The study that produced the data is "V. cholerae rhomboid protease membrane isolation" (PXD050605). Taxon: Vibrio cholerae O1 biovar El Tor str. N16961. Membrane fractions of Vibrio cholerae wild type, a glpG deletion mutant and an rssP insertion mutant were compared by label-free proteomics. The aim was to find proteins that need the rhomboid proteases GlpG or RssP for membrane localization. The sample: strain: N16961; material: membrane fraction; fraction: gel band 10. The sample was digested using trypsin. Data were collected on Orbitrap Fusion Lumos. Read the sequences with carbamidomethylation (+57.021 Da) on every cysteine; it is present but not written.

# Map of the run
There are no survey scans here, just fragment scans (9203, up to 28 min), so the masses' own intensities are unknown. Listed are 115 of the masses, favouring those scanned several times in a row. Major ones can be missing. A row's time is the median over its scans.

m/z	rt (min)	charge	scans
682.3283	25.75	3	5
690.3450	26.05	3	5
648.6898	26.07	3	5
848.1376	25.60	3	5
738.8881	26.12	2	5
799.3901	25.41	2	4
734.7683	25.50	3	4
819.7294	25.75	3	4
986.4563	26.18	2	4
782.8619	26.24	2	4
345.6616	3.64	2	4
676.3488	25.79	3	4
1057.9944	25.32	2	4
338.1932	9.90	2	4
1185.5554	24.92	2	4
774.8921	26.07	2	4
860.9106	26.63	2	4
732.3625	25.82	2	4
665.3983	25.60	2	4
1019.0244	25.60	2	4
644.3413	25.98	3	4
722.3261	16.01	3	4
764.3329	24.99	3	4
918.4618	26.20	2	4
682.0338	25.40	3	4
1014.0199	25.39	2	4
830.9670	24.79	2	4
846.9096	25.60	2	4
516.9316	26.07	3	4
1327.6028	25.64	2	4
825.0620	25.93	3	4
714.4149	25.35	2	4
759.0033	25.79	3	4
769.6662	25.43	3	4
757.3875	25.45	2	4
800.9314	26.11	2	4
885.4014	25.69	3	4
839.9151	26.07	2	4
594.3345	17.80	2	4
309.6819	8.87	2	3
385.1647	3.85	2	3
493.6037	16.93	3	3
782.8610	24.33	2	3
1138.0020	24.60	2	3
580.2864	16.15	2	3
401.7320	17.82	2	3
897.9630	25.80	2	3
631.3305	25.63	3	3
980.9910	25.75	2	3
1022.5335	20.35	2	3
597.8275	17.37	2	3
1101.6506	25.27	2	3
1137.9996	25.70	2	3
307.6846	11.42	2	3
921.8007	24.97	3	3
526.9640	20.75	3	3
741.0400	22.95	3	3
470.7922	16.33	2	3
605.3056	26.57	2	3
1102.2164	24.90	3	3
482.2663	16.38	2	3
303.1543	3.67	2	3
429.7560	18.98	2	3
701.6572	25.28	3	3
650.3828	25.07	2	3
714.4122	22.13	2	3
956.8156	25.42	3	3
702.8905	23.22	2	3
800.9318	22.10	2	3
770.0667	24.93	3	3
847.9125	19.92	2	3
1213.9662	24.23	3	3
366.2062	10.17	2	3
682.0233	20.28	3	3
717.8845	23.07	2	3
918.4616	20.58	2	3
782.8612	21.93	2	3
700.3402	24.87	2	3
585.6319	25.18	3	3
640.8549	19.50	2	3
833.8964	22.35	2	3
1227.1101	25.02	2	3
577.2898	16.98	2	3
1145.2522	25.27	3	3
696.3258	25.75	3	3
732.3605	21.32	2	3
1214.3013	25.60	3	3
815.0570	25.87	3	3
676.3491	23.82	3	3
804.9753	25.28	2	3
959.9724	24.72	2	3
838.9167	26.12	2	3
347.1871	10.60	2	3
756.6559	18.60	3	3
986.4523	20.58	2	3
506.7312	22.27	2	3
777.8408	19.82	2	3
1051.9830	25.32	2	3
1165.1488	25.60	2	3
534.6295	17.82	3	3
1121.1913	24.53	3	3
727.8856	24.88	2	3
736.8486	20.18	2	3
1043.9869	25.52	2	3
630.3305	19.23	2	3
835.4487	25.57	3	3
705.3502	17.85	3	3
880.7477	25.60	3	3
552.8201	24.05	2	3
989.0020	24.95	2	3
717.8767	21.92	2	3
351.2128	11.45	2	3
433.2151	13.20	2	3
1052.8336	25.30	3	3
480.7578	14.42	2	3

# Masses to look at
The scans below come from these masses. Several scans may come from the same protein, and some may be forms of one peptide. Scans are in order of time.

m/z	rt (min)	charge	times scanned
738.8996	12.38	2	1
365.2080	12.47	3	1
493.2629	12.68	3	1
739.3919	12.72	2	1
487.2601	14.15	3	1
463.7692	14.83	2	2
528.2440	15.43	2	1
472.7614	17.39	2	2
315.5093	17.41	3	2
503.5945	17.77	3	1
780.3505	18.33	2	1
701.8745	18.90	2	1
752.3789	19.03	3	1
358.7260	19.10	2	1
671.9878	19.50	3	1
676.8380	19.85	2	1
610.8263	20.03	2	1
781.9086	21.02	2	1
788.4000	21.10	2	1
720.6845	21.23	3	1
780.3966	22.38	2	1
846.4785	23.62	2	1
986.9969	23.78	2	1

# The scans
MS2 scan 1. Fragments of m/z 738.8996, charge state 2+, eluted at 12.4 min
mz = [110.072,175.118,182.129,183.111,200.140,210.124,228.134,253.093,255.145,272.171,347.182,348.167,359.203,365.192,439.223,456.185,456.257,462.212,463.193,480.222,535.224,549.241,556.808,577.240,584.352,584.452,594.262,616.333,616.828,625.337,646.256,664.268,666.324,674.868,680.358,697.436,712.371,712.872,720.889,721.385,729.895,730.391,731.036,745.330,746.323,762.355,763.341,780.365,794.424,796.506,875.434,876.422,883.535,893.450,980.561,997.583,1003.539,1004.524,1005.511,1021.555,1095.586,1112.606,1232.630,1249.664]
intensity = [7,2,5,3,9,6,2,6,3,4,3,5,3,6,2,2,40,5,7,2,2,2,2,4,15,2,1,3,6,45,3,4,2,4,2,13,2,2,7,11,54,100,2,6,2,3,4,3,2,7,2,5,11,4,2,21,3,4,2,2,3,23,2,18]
Interpreted peaks: y1 175.12, y2 272.17, y3 359.20, y4 456.26, y5 584.35, y6 697.44, y7 796.51, y8 883.54, y9 997.58, y10 1112.61, y10^2 556.81, y11 1249.66, y11^2 625.34, y12^2 674.87, b2 228.13, b3 365.19, b4 480.22, b5 594.26, b7 780.37, b8 893.45, b9 1021.56, y2-NH3 255.15, y4-NH3 439.22, y9-NH3 980.56, y10-NH3 1095.59, y11-NH3 1232.63, y11-H2O^2 616.33, y11-NH3^2 616.83, b2-H2O 210.12, b3-H2O 347.18, b3-NH3 348.17, b4-H2O 462.21, b4-NH3 463.19, b5-NH3 577.24, b6-NH3 664.27, b7-H2O 762.36, b7-NH3 763.34, b8-H2O 875.43, b8-NH3 876.42, b9-H2O 1003.54, b9-NH3 1004.52, a2 200.14, precursor-H2O^2 729.90, precursor-NH3^2 730.39, internal HD 253.09, imm H 110.07
Candidates, best first:
1. QVHDNSVLKPSPR (99%)

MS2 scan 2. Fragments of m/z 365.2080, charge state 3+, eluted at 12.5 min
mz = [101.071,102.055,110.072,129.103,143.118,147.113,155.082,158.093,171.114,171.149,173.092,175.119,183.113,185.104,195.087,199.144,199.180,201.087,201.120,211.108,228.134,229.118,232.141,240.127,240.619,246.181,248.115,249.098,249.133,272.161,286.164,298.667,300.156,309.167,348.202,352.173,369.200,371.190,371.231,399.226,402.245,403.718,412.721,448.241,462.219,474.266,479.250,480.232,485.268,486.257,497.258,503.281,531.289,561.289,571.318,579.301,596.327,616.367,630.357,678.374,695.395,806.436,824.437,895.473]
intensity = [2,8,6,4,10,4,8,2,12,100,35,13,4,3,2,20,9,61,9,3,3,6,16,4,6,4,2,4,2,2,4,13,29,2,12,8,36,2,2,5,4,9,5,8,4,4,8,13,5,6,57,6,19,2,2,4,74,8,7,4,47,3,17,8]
Interpreted peaks: y1 175.12, y2 232.14, y3 369.20, y3^2 185.10, y4 497.26, y4^2 249.13, y5 596.33, y5^2 298.67, y6 695.40, y6^2 348.20, y7 824.44, y7^2 412.72, y8 895.47, y8^2 448.24, b2 199.14, b4 399.23, y1-NH3 158.09, y3-NH3 352.17, y4-H2O 479.25, y4-NH3 480.23, y4-NH3^2 240.62, y5-NH3 579.30, y6-NH3 678.37, y7-H2O^2 403.72, a2 171.15, a4 371.23, internal VA-CO 143.12, internal VA 171.11, internal AE-CO 173.09, internal HG 195.09, internal AE 201.09, internal EV-H2O 211.11, internal VQ 228.13, internal EV 229.12, internal VAE 300.16, imm Q 101.07, imm E 102.06, imm H 110.07
Candidates, best first:
1. VVAEVVQHGR (99%)

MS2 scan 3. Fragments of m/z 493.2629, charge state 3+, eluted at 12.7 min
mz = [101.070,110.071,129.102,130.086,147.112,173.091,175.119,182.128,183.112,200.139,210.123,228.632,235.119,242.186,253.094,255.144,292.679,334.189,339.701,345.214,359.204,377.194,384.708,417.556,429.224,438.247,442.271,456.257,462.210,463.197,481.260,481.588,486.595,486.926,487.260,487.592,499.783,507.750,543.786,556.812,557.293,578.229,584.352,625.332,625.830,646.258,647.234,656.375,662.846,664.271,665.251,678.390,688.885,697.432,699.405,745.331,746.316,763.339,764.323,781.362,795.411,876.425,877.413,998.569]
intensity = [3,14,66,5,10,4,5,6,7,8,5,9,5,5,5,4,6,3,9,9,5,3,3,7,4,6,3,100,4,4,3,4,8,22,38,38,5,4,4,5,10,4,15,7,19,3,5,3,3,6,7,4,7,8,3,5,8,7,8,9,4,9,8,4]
Compared with scan 1, this peptide measures about 0.98 Da heavier. The peaks in common include scan 1's y1, y3, y4, y5 and y6. Shifted by that mass, divided by the ion's charge: scan 1's y9 to 998.57, y10^2 to 557.29, y11^2 to 625.83.
Interpreted peaks: y1 175.12, y3 359.20, y4 456.26, y4^2 228.63, y5 584.35, y5^2 292.68, y6 697.43, y8^2 442.27, y9 998.57, y9^2 499.78, y10^2 557.29, y11^2 625.83, y11^3 417.56, y2-NH3 255.14, y4-H2O 438.25, b2-H2O 210.12, b4-H2O 462.21, b4-NH3 463.20, b5-NH3 578.23, b6-H2O 664.27, b6-NH3 665.25, b7-H2O 763.34, b7-NH3 764.32, b8-H2O 876.43, b8-NH3 877.41, a1 101.07, a2 200.14, precursor-H2O^3 487.26, precursor-NH3^3 487.59, internal LK 242.19, internal HD 253.09, imm H 110.07
Candidates, best first:
1. QVHDN(+0.98)SVLKPSPR (99%)

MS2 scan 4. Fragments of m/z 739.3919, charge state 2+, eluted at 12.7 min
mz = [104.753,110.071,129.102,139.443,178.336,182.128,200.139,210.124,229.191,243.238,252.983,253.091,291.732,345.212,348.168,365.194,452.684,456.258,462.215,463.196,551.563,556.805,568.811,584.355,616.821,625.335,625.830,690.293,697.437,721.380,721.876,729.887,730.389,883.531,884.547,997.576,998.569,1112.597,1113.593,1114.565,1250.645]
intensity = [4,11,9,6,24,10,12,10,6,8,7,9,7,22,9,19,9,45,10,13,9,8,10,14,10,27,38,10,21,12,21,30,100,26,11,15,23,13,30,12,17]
Same neutral mass as scan 3, in a different charge state and at about the same time. Recurring here: that scan's y4, y5, y6, y9 and y11^2.
Interpreted peaks: y4 456.26, y5 584.36, y6 697.44, y8 883.53, y9 998.57, y10 1113.59, y11 1250.65, y11^2 625.83, b3 365.19, y11-H2O^2 616.82, b2-H2O 210.12, b3-NH3 348.17, b4-H2O 462.22, b4-NH3 463.20, a2 200.14, precursor-H2O^2 730.39, imm H 110.07
Candidates, best first:
1. QVHDN(+0.98)SVLKPSPR (99%)

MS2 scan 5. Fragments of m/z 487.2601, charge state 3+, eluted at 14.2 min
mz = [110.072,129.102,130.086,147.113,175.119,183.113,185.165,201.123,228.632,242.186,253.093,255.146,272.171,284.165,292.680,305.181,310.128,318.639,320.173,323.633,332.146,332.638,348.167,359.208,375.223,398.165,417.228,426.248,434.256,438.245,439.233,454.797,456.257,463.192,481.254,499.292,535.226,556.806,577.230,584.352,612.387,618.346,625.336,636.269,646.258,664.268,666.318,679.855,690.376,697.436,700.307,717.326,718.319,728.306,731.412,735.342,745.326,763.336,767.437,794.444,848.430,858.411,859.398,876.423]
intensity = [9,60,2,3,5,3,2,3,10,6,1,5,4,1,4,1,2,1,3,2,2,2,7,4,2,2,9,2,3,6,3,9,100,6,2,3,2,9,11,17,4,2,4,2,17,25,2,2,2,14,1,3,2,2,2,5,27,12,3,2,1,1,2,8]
Against scan 1, this peptide measures about 17.03 Da lighter. The peaks in common include scan 1's y1, y2, y4, y5, y6, y10^2 and y11^2. Shifted by that mass: scan 1's b3 to 348.17, b4 to 463.19, b7 to 763.34, b8 to 876.42.
Interpreted peaks: y1 175.12, y2 272.17, y4 456.26, y4^2 228.63, y5 584.35, y5^2 292.68, y6 697.44, y9^2 499.29, y10^2 556.81, y11^2 625.34, y11^3 417.23, b3 348.17, b4 463.19, b6 664.27, b6^2 332.64, b7 763.34, b8 876.42, y2-NH3 255.15, y4-H2O 438.25, y4-NH3 439.23, y5-NH3^2 284.17, b6-H2O 646.26, b6-H2O^2 323.63, b7-H2O 745.33, b8-H2O 858.41, b8-NH3 859.40, a2 183.11, a3 320.17, a7 735.34, a8 848.43, precursor-H2O^3 481.25, internal LK 242.19, internal HD 253.09, imm H 110.07
Candidates, best first:
1. (-17.03)-QVHDNSVLKPSPR (99%)

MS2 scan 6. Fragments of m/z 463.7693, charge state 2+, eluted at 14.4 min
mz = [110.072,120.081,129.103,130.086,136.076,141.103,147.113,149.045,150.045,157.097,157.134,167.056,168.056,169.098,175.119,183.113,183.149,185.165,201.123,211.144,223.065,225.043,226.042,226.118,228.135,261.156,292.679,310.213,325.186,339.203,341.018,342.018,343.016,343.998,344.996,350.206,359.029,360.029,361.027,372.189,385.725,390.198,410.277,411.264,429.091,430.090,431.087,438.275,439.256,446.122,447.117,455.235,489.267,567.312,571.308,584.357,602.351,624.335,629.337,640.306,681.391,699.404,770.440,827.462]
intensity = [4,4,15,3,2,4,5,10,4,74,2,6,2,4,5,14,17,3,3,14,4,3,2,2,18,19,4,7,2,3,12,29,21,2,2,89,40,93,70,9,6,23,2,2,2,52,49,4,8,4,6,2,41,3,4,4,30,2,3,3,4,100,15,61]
Interpreted peaks: y1 147.11, y3 261.16, y4 390.20, y5 489.27, y6 602.35, y7 699.40, y7^2 350.21, y8 770.44, y8^2 385.73, y9 827.46, b2 157.10, b3 228.14, b4 325.19, b5 438.28, y1-NH3 130.09, y4-H2O 372.19, y7-H2O 681.39, a2 129.10, a5 410.28, internal AP-CO 141.10, internal AP 169.10, internal PL-CO 183.15, internal PL 211.14, internal GAP 226.12, internal PLV 310.21, internal GAPL 339.20, internal PLVE 439.26
Candidates, best first:
1. VGAPLVEGGK (99%)

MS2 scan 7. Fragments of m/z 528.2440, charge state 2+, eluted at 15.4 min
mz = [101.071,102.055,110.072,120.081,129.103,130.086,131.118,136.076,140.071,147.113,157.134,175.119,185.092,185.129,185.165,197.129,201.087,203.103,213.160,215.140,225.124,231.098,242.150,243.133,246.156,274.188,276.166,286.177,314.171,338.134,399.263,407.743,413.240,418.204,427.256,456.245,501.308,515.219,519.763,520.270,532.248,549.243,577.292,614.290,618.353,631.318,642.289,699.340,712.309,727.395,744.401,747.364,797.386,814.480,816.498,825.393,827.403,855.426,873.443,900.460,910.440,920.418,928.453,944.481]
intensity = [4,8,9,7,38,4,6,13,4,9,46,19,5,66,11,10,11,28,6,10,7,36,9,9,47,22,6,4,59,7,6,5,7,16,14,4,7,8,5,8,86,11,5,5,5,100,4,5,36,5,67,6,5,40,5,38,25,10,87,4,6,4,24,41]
Interpreted peaks: y1 175.12, y2 274.19, y4 549.24, y5 712.31, y6 825.39, b2 231.10, a2 203.10, imm E 102.06, imm Y 136.08
Candidates, best first:
1. TEIYCDVR (99%)

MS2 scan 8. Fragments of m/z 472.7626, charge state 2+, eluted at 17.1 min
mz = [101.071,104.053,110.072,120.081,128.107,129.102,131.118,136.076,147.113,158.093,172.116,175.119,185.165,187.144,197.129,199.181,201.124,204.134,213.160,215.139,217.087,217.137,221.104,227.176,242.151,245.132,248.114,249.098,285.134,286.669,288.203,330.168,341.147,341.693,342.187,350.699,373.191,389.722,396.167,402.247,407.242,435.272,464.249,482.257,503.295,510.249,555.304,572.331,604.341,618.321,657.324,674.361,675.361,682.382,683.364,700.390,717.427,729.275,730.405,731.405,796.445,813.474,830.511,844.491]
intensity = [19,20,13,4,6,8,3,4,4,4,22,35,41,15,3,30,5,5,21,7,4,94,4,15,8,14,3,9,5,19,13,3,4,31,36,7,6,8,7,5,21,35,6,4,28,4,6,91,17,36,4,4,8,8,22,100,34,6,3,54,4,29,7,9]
Interpreted peaks: y1 175.12, y2 288.20, y3 435.27, y4 572.33, y4^2 286.67, y5 700.39, y5^2 350.70, y6 813.47, y6^2 407.24, b2 245.13, b3 373.19, b4 510.25, b5 657.32, y1-NH3 158.09, y4-NH3 555.30, y5-NH3 683.36, y5-NH3^2 342.19, y6-NH3 796.45, a2 217.14, a4 482.26, precursor-NH3^2 464.25, internal LQ 242.15, internal HF 285.13, imm Q 101.07, imm M 104.05, imm H 110.07, imm F 120.08
Candidates, best first:
1. MLQHFIR (99%)

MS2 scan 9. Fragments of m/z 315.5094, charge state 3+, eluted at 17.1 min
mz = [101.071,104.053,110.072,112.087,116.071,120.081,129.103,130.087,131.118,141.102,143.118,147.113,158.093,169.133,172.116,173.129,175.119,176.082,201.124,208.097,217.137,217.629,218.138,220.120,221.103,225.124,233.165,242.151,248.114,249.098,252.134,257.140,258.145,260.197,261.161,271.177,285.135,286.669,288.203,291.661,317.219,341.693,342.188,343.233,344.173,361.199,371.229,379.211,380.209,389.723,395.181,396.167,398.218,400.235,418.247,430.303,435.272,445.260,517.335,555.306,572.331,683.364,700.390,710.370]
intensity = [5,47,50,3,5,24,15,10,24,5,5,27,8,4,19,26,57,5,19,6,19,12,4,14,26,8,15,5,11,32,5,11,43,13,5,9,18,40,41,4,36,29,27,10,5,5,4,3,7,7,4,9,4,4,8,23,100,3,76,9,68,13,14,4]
Same neutral mass as scan 8, in a different charge state and at about the same time. The peaks in common include that scan's y1, y2, y3, y4, y4^2 and y5.
Interpreted peaks: y1 175.12, y2 288.20, y3 435.27, y3^2 218.14, y4 572.33, y4^2 286.67, y5 700.39, y1-NH3 158.09, y2-NH3 271.18, y3-NH3 418.25, y4-NH3 555.31, y5-NH3 683.36, y5-NH3^2 342.19, a2 217.14, internal FI-CO 233.17, internal LQ 242.15, internal HF-CO 257.14, internal FI 261.16, internal HF 285.14, internal LQH 379.21, internal HFI 398.22, imm Q 101.07, imm M 104.05, imm H 110.07, imm R-NH3 112.09, imm F 120.08
Candidates, best first:
1. MLQHFIR (99%)

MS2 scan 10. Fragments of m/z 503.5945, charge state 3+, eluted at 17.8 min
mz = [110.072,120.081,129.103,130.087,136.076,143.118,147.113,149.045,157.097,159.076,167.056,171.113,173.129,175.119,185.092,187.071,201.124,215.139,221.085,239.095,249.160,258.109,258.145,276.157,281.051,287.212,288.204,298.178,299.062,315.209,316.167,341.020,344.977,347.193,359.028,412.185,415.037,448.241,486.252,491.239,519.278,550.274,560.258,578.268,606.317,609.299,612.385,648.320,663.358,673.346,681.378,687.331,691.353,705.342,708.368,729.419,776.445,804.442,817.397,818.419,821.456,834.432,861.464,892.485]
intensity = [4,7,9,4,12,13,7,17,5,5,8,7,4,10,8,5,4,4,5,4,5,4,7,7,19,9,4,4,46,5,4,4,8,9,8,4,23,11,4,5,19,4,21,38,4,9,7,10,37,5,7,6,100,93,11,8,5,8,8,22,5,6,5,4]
Interpreted peaks: y1 147.11, y2 276.16, y3 347.19, y4 448.24, y5 519.28, y6 648.32, y7 705.34, y8 818.42, b4 491.24, b5 578.27, b6 691.35, b7 804.44, b8 861.46, y1-H2O 129.10, y1-NH3 130.09, y2-H2O 258.15, y7-H2O 687.33, b5-H2O 560.26, b6-H2O 673.35, a5 550.27, a6 663.36, a7 776.45, internal IG-CO 143.12, internal GE-CO 159.08, internal IG 171.11, internal SL-CO 173.13, internal GE 187.07, internal SL 201.12, internal GEA 258.11, imm Y 136.08
Candidates, best first:
1. RNYGSLIGEATAEK (99%)

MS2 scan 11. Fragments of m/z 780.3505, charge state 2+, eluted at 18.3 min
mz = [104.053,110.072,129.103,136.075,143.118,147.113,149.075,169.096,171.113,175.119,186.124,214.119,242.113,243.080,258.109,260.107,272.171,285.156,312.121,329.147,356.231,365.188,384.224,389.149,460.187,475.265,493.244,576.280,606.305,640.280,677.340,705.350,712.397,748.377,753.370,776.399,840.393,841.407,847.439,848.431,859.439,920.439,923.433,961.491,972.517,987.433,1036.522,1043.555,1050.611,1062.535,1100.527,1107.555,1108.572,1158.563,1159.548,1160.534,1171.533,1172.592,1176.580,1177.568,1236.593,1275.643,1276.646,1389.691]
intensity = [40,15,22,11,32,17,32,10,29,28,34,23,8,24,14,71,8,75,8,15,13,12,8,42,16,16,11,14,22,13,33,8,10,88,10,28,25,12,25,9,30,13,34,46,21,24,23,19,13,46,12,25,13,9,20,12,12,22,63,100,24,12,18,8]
Interpreted peaks: none made
Candidates, best first: unassigned
A peptide near this m/z would explain some peaks: AVNVNTNVAAMTAQR/2 at m/z 780.40, with b2 171.11, y1 175.12, b3 285.16, b4 384.22, y4 475.27, y5 606.31, y6 677.34, y7 748.38, y9 961.49, y10 1062.54, y11 1176.58, y12 1275.64, y13 1389.69

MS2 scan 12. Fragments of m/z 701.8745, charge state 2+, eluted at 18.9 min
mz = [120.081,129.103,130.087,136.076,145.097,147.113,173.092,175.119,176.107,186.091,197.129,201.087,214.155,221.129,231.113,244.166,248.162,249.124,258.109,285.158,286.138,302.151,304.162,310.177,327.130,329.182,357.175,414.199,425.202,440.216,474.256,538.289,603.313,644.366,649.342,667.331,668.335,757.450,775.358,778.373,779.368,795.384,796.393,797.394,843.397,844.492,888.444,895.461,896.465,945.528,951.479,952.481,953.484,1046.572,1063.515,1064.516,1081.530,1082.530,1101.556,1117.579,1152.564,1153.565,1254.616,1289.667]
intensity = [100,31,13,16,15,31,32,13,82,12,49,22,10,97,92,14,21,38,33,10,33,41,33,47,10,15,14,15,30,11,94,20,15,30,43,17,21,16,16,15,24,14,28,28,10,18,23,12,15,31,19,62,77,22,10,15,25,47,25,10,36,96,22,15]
Interpreted peaks: y1 147.11, y2 248.16, y4 474.26, y6 644.37, y7 757.45, y8 844.49, y9 945.53, y10 1046.57, y13 1289.67, b3 286.14, b4 357.18, y1-H2O 129.10, y1-NH3 130.09, b5-H2O 440.22, a4 329.18
Candidates, best first:
1. IGDATTSIGLPETK (99%)
Apparently also in the isolation window: FTAEGVQEIDYK/2 at m/z 700.34, with b2 249.12, y2 310.18, y3 425.20, y4 538.29, y5 667.33, y8 951.48

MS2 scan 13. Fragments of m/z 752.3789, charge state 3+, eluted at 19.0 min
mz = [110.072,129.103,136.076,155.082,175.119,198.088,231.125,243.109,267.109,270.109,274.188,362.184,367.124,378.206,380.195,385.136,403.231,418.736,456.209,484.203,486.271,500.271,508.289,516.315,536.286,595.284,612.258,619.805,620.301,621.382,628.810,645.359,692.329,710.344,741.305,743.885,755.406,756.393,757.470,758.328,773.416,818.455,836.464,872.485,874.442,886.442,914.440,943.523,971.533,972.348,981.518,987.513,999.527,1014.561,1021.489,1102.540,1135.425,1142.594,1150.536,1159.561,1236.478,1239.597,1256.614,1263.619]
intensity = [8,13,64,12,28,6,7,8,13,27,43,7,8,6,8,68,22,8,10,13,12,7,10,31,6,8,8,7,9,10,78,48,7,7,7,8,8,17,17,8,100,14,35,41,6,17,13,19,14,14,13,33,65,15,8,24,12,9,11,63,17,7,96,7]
Interpreted peaks: y1 175.12, y2 274.19, y3 403.23, y4 516.32, y5 645.36, y6 773.42, y7 872.49, y8 987.51, y9 1102.54, y10 1159.56, y11 1256.61, y11^2 628.81, y12^2 710.34, b4 508.29, b8 836.46, b8^2 418.74, b9 999.53, b9^2 500.27, b13^2 692.33, y6-H2O 755.41, y6-NH3 756.39, y6-H2O^2 378.21, y11-NH3 1239.60, y11-H2O^2 619.81, y11-NH3^2 620.30, b8-H2O 818.46, b9-H2O 981.52, a9 971.53, internal PG 155.08, internal HE 267.11, internal PGD 270.11, internal HEI-H2O 362.18, internal HEI 380.20, internal PGDD 385.14, internal PGDDV 484.20, imm H 110.07, imm Y 136.08
Candidates, best first:
1. IKHEIGSAYPGDDVQEIEVR (99%)

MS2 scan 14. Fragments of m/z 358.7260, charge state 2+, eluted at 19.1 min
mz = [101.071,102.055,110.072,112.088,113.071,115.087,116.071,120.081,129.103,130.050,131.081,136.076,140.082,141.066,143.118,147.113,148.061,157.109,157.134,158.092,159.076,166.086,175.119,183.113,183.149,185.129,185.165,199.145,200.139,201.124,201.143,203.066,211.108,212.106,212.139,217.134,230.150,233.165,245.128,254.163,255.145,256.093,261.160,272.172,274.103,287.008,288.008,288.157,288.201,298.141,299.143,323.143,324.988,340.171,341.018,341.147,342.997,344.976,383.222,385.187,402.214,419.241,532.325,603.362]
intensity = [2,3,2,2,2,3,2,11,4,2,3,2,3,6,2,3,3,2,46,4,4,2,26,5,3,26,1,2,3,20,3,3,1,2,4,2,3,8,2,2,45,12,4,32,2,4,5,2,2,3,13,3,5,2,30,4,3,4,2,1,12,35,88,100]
Interpreted peaks: none made
Candidates, best first: no reliable match

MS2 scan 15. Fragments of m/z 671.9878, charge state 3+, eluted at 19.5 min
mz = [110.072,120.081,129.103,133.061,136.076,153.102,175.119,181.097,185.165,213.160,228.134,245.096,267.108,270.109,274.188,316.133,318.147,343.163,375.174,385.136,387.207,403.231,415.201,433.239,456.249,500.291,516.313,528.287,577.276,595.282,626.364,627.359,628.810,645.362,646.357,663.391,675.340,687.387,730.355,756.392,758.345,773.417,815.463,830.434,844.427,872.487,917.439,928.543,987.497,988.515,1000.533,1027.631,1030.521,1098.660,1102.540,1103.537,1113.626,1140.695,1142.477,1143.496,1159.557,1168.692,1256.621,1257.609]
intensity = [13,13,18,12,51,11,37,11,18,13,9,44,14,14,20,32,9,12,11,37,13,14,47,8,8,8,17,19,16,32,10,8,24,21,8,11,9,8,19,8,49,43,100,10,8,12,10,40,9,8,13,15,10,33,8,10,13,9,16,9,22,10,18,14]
Against scan 13, this peptide measures about 241.17 Da lighter. The peaks in common include scan 13's y5, y6, y7, y8, y9, y10, y11 and y11^2. Moved by the same mass: scan 13's b4 to 267.11 (b2 here), b8 to 595.28 (b6 here), b9 to 758.35 (b7 here).
Interpreted peaks: y1 175.12, y2 274.19, y3 403.23, y4 516.31, y5 645.36, y6 773.42, y6^2 387.21, y7 872.49, y8 987.50, y9 1102.54, y10 1159.56, y11 1256.62, y11^2 628.81, b2 267.11, b6 595.28, b7 758.35, b11 1142.48, y5-H2O 627.36, y6-NH3 756.39, b6-H2O 577.28, a7 730.36, internal PGD 270.11, internal YPG 318.15, internal DVQ 343.16, internal PGDD 385.14, imm H 110.07, imm Y 136.08, y9+i 1103.54
Candidates, best first:
1. HEIGSAYPGDDVQEIEVR (99%)

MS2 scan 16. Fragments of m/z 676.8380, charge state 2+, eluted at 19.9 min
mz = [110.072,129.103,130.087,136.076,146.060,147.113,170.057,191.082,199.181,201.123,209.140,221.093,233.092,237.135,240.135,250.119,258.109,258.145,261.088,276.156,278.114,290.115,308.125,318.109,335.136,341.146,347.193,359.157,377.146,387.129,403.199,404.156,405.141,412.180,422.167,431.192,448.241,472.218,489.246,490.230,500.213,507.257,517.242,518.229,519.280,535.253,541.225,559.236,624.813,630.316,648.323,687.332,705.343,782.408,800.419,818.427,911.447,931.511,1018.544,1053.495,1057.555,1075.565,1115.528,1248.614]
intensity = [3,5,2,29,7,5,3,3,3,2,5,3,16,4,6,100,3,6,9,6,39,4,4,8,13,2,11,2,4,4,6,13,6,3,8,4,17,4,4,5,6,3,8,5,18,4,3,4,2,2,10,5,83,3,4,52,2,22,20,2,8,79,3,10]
Relative to scan 10, the neutral mass is about 156.10 Da lighter. Recurring here: that scan's y1, y2, y3, y4, y5 and y8. Moved by the same mass: scan 10's b4 to 335.14 (b3 here), b5 to 422.17 (b4 here), b6 to 535.25 (b5 here).
Interpreted peaks: y1 147.11, y2 276.16, y3 347.19, y4 448.24, y5 519.28, y8 818.43, y9 931.51, y10 1018.54, y11 1075.57, b2 278.11, b3 335.14, b4 422.17, b5 535.25, y1-H2O 129.10, y1-NH3 130.09, y2-H2O 258.15, y7-H2O 687.33, y8-H2O 800.42, y11-H2O 1057.56, b2-NH3 261.09, b3-NH3 318.11, b4-H2O 404.16, b4-NH3 405.14, b5-H2O 517.24, b5-NH3 518.23, a2 250.12, a5 507.26, internal SL 201.12, internal YG 221.09, internal GEA 258.11, internal YGS-H2O 290.12, internal YGS 308.13, internal GEAT 359.16, imm Y 136.08
Candidates, best first:
1. NYGSLIGEATAEK (99%)

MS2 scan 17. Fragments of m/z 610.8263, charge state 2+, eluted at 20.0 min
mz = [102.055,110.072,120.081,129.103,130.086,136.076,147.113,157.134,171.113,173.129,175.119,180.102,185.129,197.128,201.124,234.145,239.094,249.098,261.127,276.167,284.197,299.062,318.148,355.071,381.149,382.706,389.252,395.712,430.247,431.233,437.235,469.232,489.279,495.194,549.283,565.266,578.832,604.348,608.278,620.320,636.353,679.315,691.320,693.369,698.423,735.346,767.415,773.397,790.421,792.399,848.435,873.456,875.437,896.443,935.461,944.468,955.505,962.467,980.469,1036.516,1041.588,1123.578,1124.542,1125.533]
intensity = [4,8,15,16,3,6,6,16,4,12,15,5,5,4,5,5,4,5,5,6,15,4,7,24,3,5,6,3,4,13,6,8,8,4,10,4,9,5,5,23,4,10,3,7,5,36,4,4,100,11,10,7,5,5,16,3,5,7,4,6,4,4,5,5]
Interpreted peaks: y1 175.12, y5 489.28, y6 636.35, y7 693.37, y8 790.42, y8^2 395.71, y9^2 469.23, b2 171.11, b3 284.20, b4 431.23, y8-NH3 773.40, y9-CH4SO 873.46, y9-CH4SO^2 437.24, precursor-CH4SO^2 578.83, internal GIM(+15.99) 318.15, imm F 120.08
Candidates, best first:
1. LGIM(+15.99)PGFGGTVR (99%)
Apparently also in the isolation window: ALGGHENLTSIDACITR/3 at m/z 609.97, with b2 185.13, y2 276.17, y3 389.25, y4 549.28, y5 620.32, b7 679.32, y6 735.35, b8 792.40, y7 848.44, y8 935.46, y9 1036.52

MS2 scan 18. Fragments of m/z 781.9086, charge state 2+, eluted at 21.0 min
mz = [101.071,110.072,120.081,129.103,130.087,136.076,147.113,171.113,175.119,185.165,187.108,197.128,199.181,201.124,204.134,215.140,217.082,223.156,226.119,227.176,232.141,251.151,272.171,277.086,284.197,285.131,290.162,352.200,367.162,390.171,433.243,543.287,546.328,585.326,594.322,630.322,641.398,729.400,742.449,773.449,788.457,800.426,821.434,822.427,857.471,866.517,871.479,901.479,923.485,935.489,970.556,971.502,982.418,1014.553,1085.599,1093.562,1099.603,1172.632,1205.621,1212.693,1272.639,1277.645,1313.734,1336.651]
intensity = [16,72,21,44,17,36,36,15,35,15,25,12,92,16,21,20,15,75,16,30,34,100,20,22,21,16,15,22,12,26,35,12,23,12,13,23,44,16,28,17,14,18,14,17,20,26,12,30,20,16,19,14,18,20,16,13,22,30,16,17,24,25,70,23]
Interpreted peaks: y1 147.11, y2 204.13, y4 433.24, y5 546.33, y7 788.46, y8 935.49, y10 1093.56, y13 1336.65, b2 227.18, b3 284.20, y1-H2O 129.10, y1-NH3 130.09, y2-NH3 187.11, y6-H2O 641.40, a2 199.18, internal M(+15.99)EI 390.17, imm Q 101.07
Candidates, best first:
1. LIGADSAM(+15.99)EIITQGK (99%)

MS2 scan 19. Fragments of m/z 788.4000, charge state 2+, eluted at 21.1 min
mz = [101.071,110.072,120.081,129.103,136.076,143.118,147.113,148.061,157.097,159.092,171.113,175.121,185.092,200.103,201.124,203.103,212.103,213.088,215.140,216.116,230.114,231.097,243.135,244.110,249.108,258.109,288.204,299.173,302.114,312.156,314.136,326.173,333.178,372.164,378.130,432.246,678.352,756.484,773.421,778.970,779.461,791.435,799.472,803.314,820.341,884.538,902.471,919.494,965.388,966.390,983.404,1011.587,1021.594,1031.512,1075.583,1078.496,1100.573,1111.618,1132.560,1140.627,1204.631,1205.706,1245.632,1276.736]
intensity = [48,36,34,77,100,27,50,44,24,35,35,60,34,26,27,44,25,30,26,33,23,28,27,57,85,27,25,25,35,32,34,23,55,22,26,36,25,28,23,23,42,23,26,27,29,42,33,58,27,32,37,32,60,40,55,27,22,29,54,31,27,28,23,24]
Interpreted peaks: y1 147.11, y3 333.18, y4 432.25, y6 678.35, y7 791.44, y8 919.49, y10 1075.58, y11 1204.63, b2 244.11, b3 372.16, y1-H2O 129.10, y7-H2O 773.42, y8-NH3 902.47, y10-CH4SO 1011.59, y11-CH4SO 1140.63, a2 216.12, imm Q 101.07, imm W 159.09
Candidates, best first:
1. GWQEGVQLM(+15.99)VVGEK (90%)

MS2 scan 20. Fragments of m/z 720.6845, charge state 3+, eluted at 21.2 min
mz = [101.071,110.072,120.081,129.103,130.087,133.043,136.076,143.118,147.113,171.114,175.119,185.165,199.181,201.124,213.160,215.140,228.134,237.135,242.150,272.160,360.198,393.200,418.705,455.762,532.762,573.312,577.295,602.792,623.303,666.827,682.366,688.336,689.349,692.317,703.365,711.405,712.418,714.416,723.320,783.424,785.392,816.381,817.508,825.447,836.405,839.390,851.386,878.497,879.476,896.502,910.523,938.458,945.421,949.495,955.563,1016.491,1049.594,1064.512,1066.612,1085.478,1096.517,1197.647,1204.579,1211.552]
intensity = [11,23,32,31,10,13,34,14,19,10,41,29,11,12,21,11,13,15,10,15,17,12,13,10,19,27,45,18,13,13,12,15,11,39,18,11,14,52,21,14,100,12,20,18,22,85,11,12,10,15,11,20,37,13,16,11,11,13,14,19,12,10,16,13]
Interpreted peaks: y1 175.12, y5 577.30, y6 692.32, y7 839.39, y8 938.46, y10 1096.52, y11 1211.55, b2 237.14, b6 723.32, b7 836.41, b7^2 418.71, b8 949.50, b9 1064.51, b9^2 532.76, b11-H2O 1204.58, b11-H2O^2 602.79, imm H 110.07, imm F 120.08, imm Y 136.08
Candidates, best first:
1. VHYHGELLDGTVFDSSVER (99%)

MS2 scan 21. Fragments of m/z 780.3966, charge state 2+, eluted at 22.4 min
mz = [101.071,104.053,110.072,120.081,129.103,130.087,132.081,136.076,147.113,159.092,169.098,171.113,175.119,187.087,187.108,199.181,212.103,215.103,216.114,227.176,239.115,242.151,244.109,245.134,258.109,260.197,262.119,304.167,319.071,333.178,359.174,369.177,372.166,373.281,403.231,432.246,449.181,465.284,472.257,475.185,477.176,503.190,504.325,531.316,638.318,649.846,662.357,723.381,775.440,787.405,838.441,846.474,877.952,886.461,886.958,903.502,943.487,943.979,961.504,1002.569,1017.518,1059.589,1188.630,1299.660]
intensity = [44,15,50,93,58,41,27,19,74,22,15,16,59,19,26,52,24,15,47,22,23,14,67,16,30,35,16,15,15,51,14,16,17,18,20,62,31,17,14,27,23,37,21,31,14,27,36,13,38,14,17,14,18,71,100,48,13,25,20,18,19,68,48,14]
Relative to scan 19, the neutral mass is about 16.01 Da lighter. Recurring here: that scan's b2, b3, y1, y3 and y4. Shifted by that mass: scan 19's y6 to 662.36, y7 to 775.44, y8 to 903.50, y10 to 1059.59, y11 to 1188.63.
Interpreted peaks: y1 147.11, y3 333.18, y4 432.25, y5 531.32, y6 662.36, y7 775.44, y8 903.50, y9 1002.57, y10 1059.59, y11 1188.63, b2 244.11, b3 372.17, y1-H2O 129.10, y1-NH3 130.09, y12-NH3 1299.66, y12-H2O^2 649.85, a2 216.11, internal VQLM 472.26, imm Q 101.07, imm M 104.05, imm W 159.09
Candidates, best first:
1. GWQEGVQLMVVGEK (99%)

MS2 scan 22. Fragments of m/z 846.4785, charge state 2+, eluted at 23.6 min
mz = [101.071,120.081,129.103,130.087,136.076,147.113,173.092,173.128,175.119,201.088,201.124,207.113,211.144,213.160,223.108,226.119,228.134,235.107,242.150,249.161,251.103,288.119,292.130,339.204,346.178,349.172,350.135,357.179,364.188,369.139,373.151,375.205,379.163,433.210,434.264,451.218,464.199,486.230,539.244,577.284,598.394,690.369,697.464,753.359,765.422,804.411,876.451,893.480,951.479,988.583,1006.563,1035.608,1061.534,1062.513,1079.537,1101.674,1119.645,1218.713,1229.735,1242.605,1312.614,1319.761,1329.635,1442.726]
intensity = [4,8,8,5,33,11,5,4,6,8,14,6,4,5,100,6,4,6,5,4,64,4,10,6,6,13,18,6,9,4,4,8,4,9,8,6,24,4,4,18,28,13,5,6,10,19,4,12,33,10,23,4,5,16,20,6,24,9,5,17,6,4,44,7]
Interpreted peaks: y1 147.11, y5 598.39, y6 697.46, y8 988.58, y9 1101.67, y11 1229.74, b2 235.11, b3 350.14, y1-H2O 129.10, y1-NH3 130.09, a2 207.11, imm Q 101.07, imm Y 136.08
Candidates, best first:
1. YADLGALYQVPQLLK (90%)
Apparently also in the isolation window: SYISYQFNLLDSDK/2 at m/z 846.91, with b2 251.10, y3 349.17, b3 364.19, b4 451.22, y4 464.20, y5 577.28, y6 690.37, y7 804.41, y8 951.48, y9 1079.54, y10 1242.61, y11 1329.64, y12 1442.73

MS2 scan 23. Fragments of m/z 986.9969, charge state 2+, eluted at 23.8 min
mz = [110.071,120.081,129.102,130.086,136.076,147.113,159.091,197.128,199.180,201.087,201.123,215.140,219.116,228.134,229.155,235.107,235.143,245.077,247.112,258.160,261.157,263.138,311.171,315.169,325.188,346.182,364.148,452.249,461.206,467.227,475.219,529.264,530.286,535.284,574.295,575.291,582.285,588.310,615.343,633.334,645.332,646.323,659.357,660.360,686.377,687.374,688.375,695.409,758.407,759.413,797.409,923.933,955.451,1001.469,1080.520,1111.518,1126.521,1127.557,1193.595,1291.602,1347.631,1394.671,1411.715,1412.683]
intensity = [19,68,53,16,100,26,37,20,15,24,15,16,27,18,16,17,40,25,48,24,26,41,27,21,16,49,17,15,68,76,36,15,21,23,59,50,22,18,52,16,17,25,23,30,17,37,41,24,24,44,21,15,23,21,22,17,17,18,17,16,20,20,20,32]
Interpreted peaks: y1 147.11, y2 261.16, y6 615.34, y7 686.38, y10 1080.52, y11 1193.60, b5 467.23, b11 1127.56, y1-H2O 129.10, y1-NH3 130.09, b7-H2O 633.33, a2 197.13, imm F 120.08
Candidates, best first:
1. (-17.03)-QLANGIAELSFCAPASVNK (90%)

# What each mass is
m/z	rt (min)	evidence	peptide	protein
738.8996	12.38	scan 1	QVHDNSVLKPSPR	mreB
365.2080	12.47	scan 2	VVAEVVQHGR	rplU
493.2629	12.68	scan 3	QVHDN(+0.98)SVLKPSPR	mreB
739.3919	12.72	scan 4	QVHDN(+0.98)SVLKPSPR	mreB
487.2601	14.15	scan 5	(-17.03)-QVHDNSVLKPSPR	mreB
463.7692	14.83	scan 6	VGAPLVEGGK	rplU
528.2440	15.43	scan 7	TEIYCDVR	hemA
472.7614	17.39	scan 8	MLQHFIR	mreB
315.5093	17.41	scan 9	MLQHFIR	mreB
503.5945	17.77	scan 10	RNYGSLIGEATAEK	mreB
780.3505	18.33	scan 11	no label	-
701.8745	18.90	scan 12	IGDATTSIGLPETK	fadB
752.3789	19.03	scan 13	IKHEIGSAYPGDDVQEIEVR	mreB
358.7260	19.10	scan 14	no label	-
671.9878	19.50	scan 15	HEIGSAYPGDDVQEIEVR	mreB
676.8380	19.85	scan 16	NYGSLIGEATAEK	mreB
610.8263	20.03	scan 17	LGIM(+15.99)PGFGGTVR	fadB
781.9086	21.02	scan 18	LIGADSAM(+15.99)EIITQGK	fadB
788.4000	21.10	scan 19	GWQEGVQLM(+15.99)VVGEK	Peptidyl-prolyl cis-trans isomerase (Q9KLT0)
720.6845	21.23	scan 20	VHYHGELLDGTVFDSSVER	Peptidyl-prolyl cis-trans isomerase (Q9KLT0)
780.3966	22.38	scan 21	GWQEGVQLMVVGEK	Peptidyl-prolyl cis-trans isomerase (Q9KLT0)
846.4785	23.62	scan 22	YADLGALYQVPQLLK	fadB
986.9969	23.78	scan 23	(-17.03)-QLANGIAELSFCAPASVNK	fadB

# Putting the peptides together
- Scans 1, 3, 4, 5, 8, 9, 10, 13, 15 and 16: 6 peptides of Cell shape-determining protein MreB (mreB, H9L4S9). These scans cover residues 90-109 and 204-237 of its 347 residues.
- Scans 2 and 6: 2 peptides of Large ribosomal subunit protein bL21 (rplU, Q9KUT0). These scans cover residues 49-68 of its 103 residues.
- Scans 12, 17, 18, 22 and 23: 5 peptides of Fatty acid oxidation complex subunit alpha (fadB, Q9KNI1). These scans cover residues 12-30, 128-153, 157-171 and 691-705 of its 723 residues.
- Scans 19, 20 and 21: 2 peptides of Peptidyl-prolyl cis-trans isomerase (VC_A0661, Q9KLT0). These scans cover residues 77-95 and 109-122 of its 157 residues.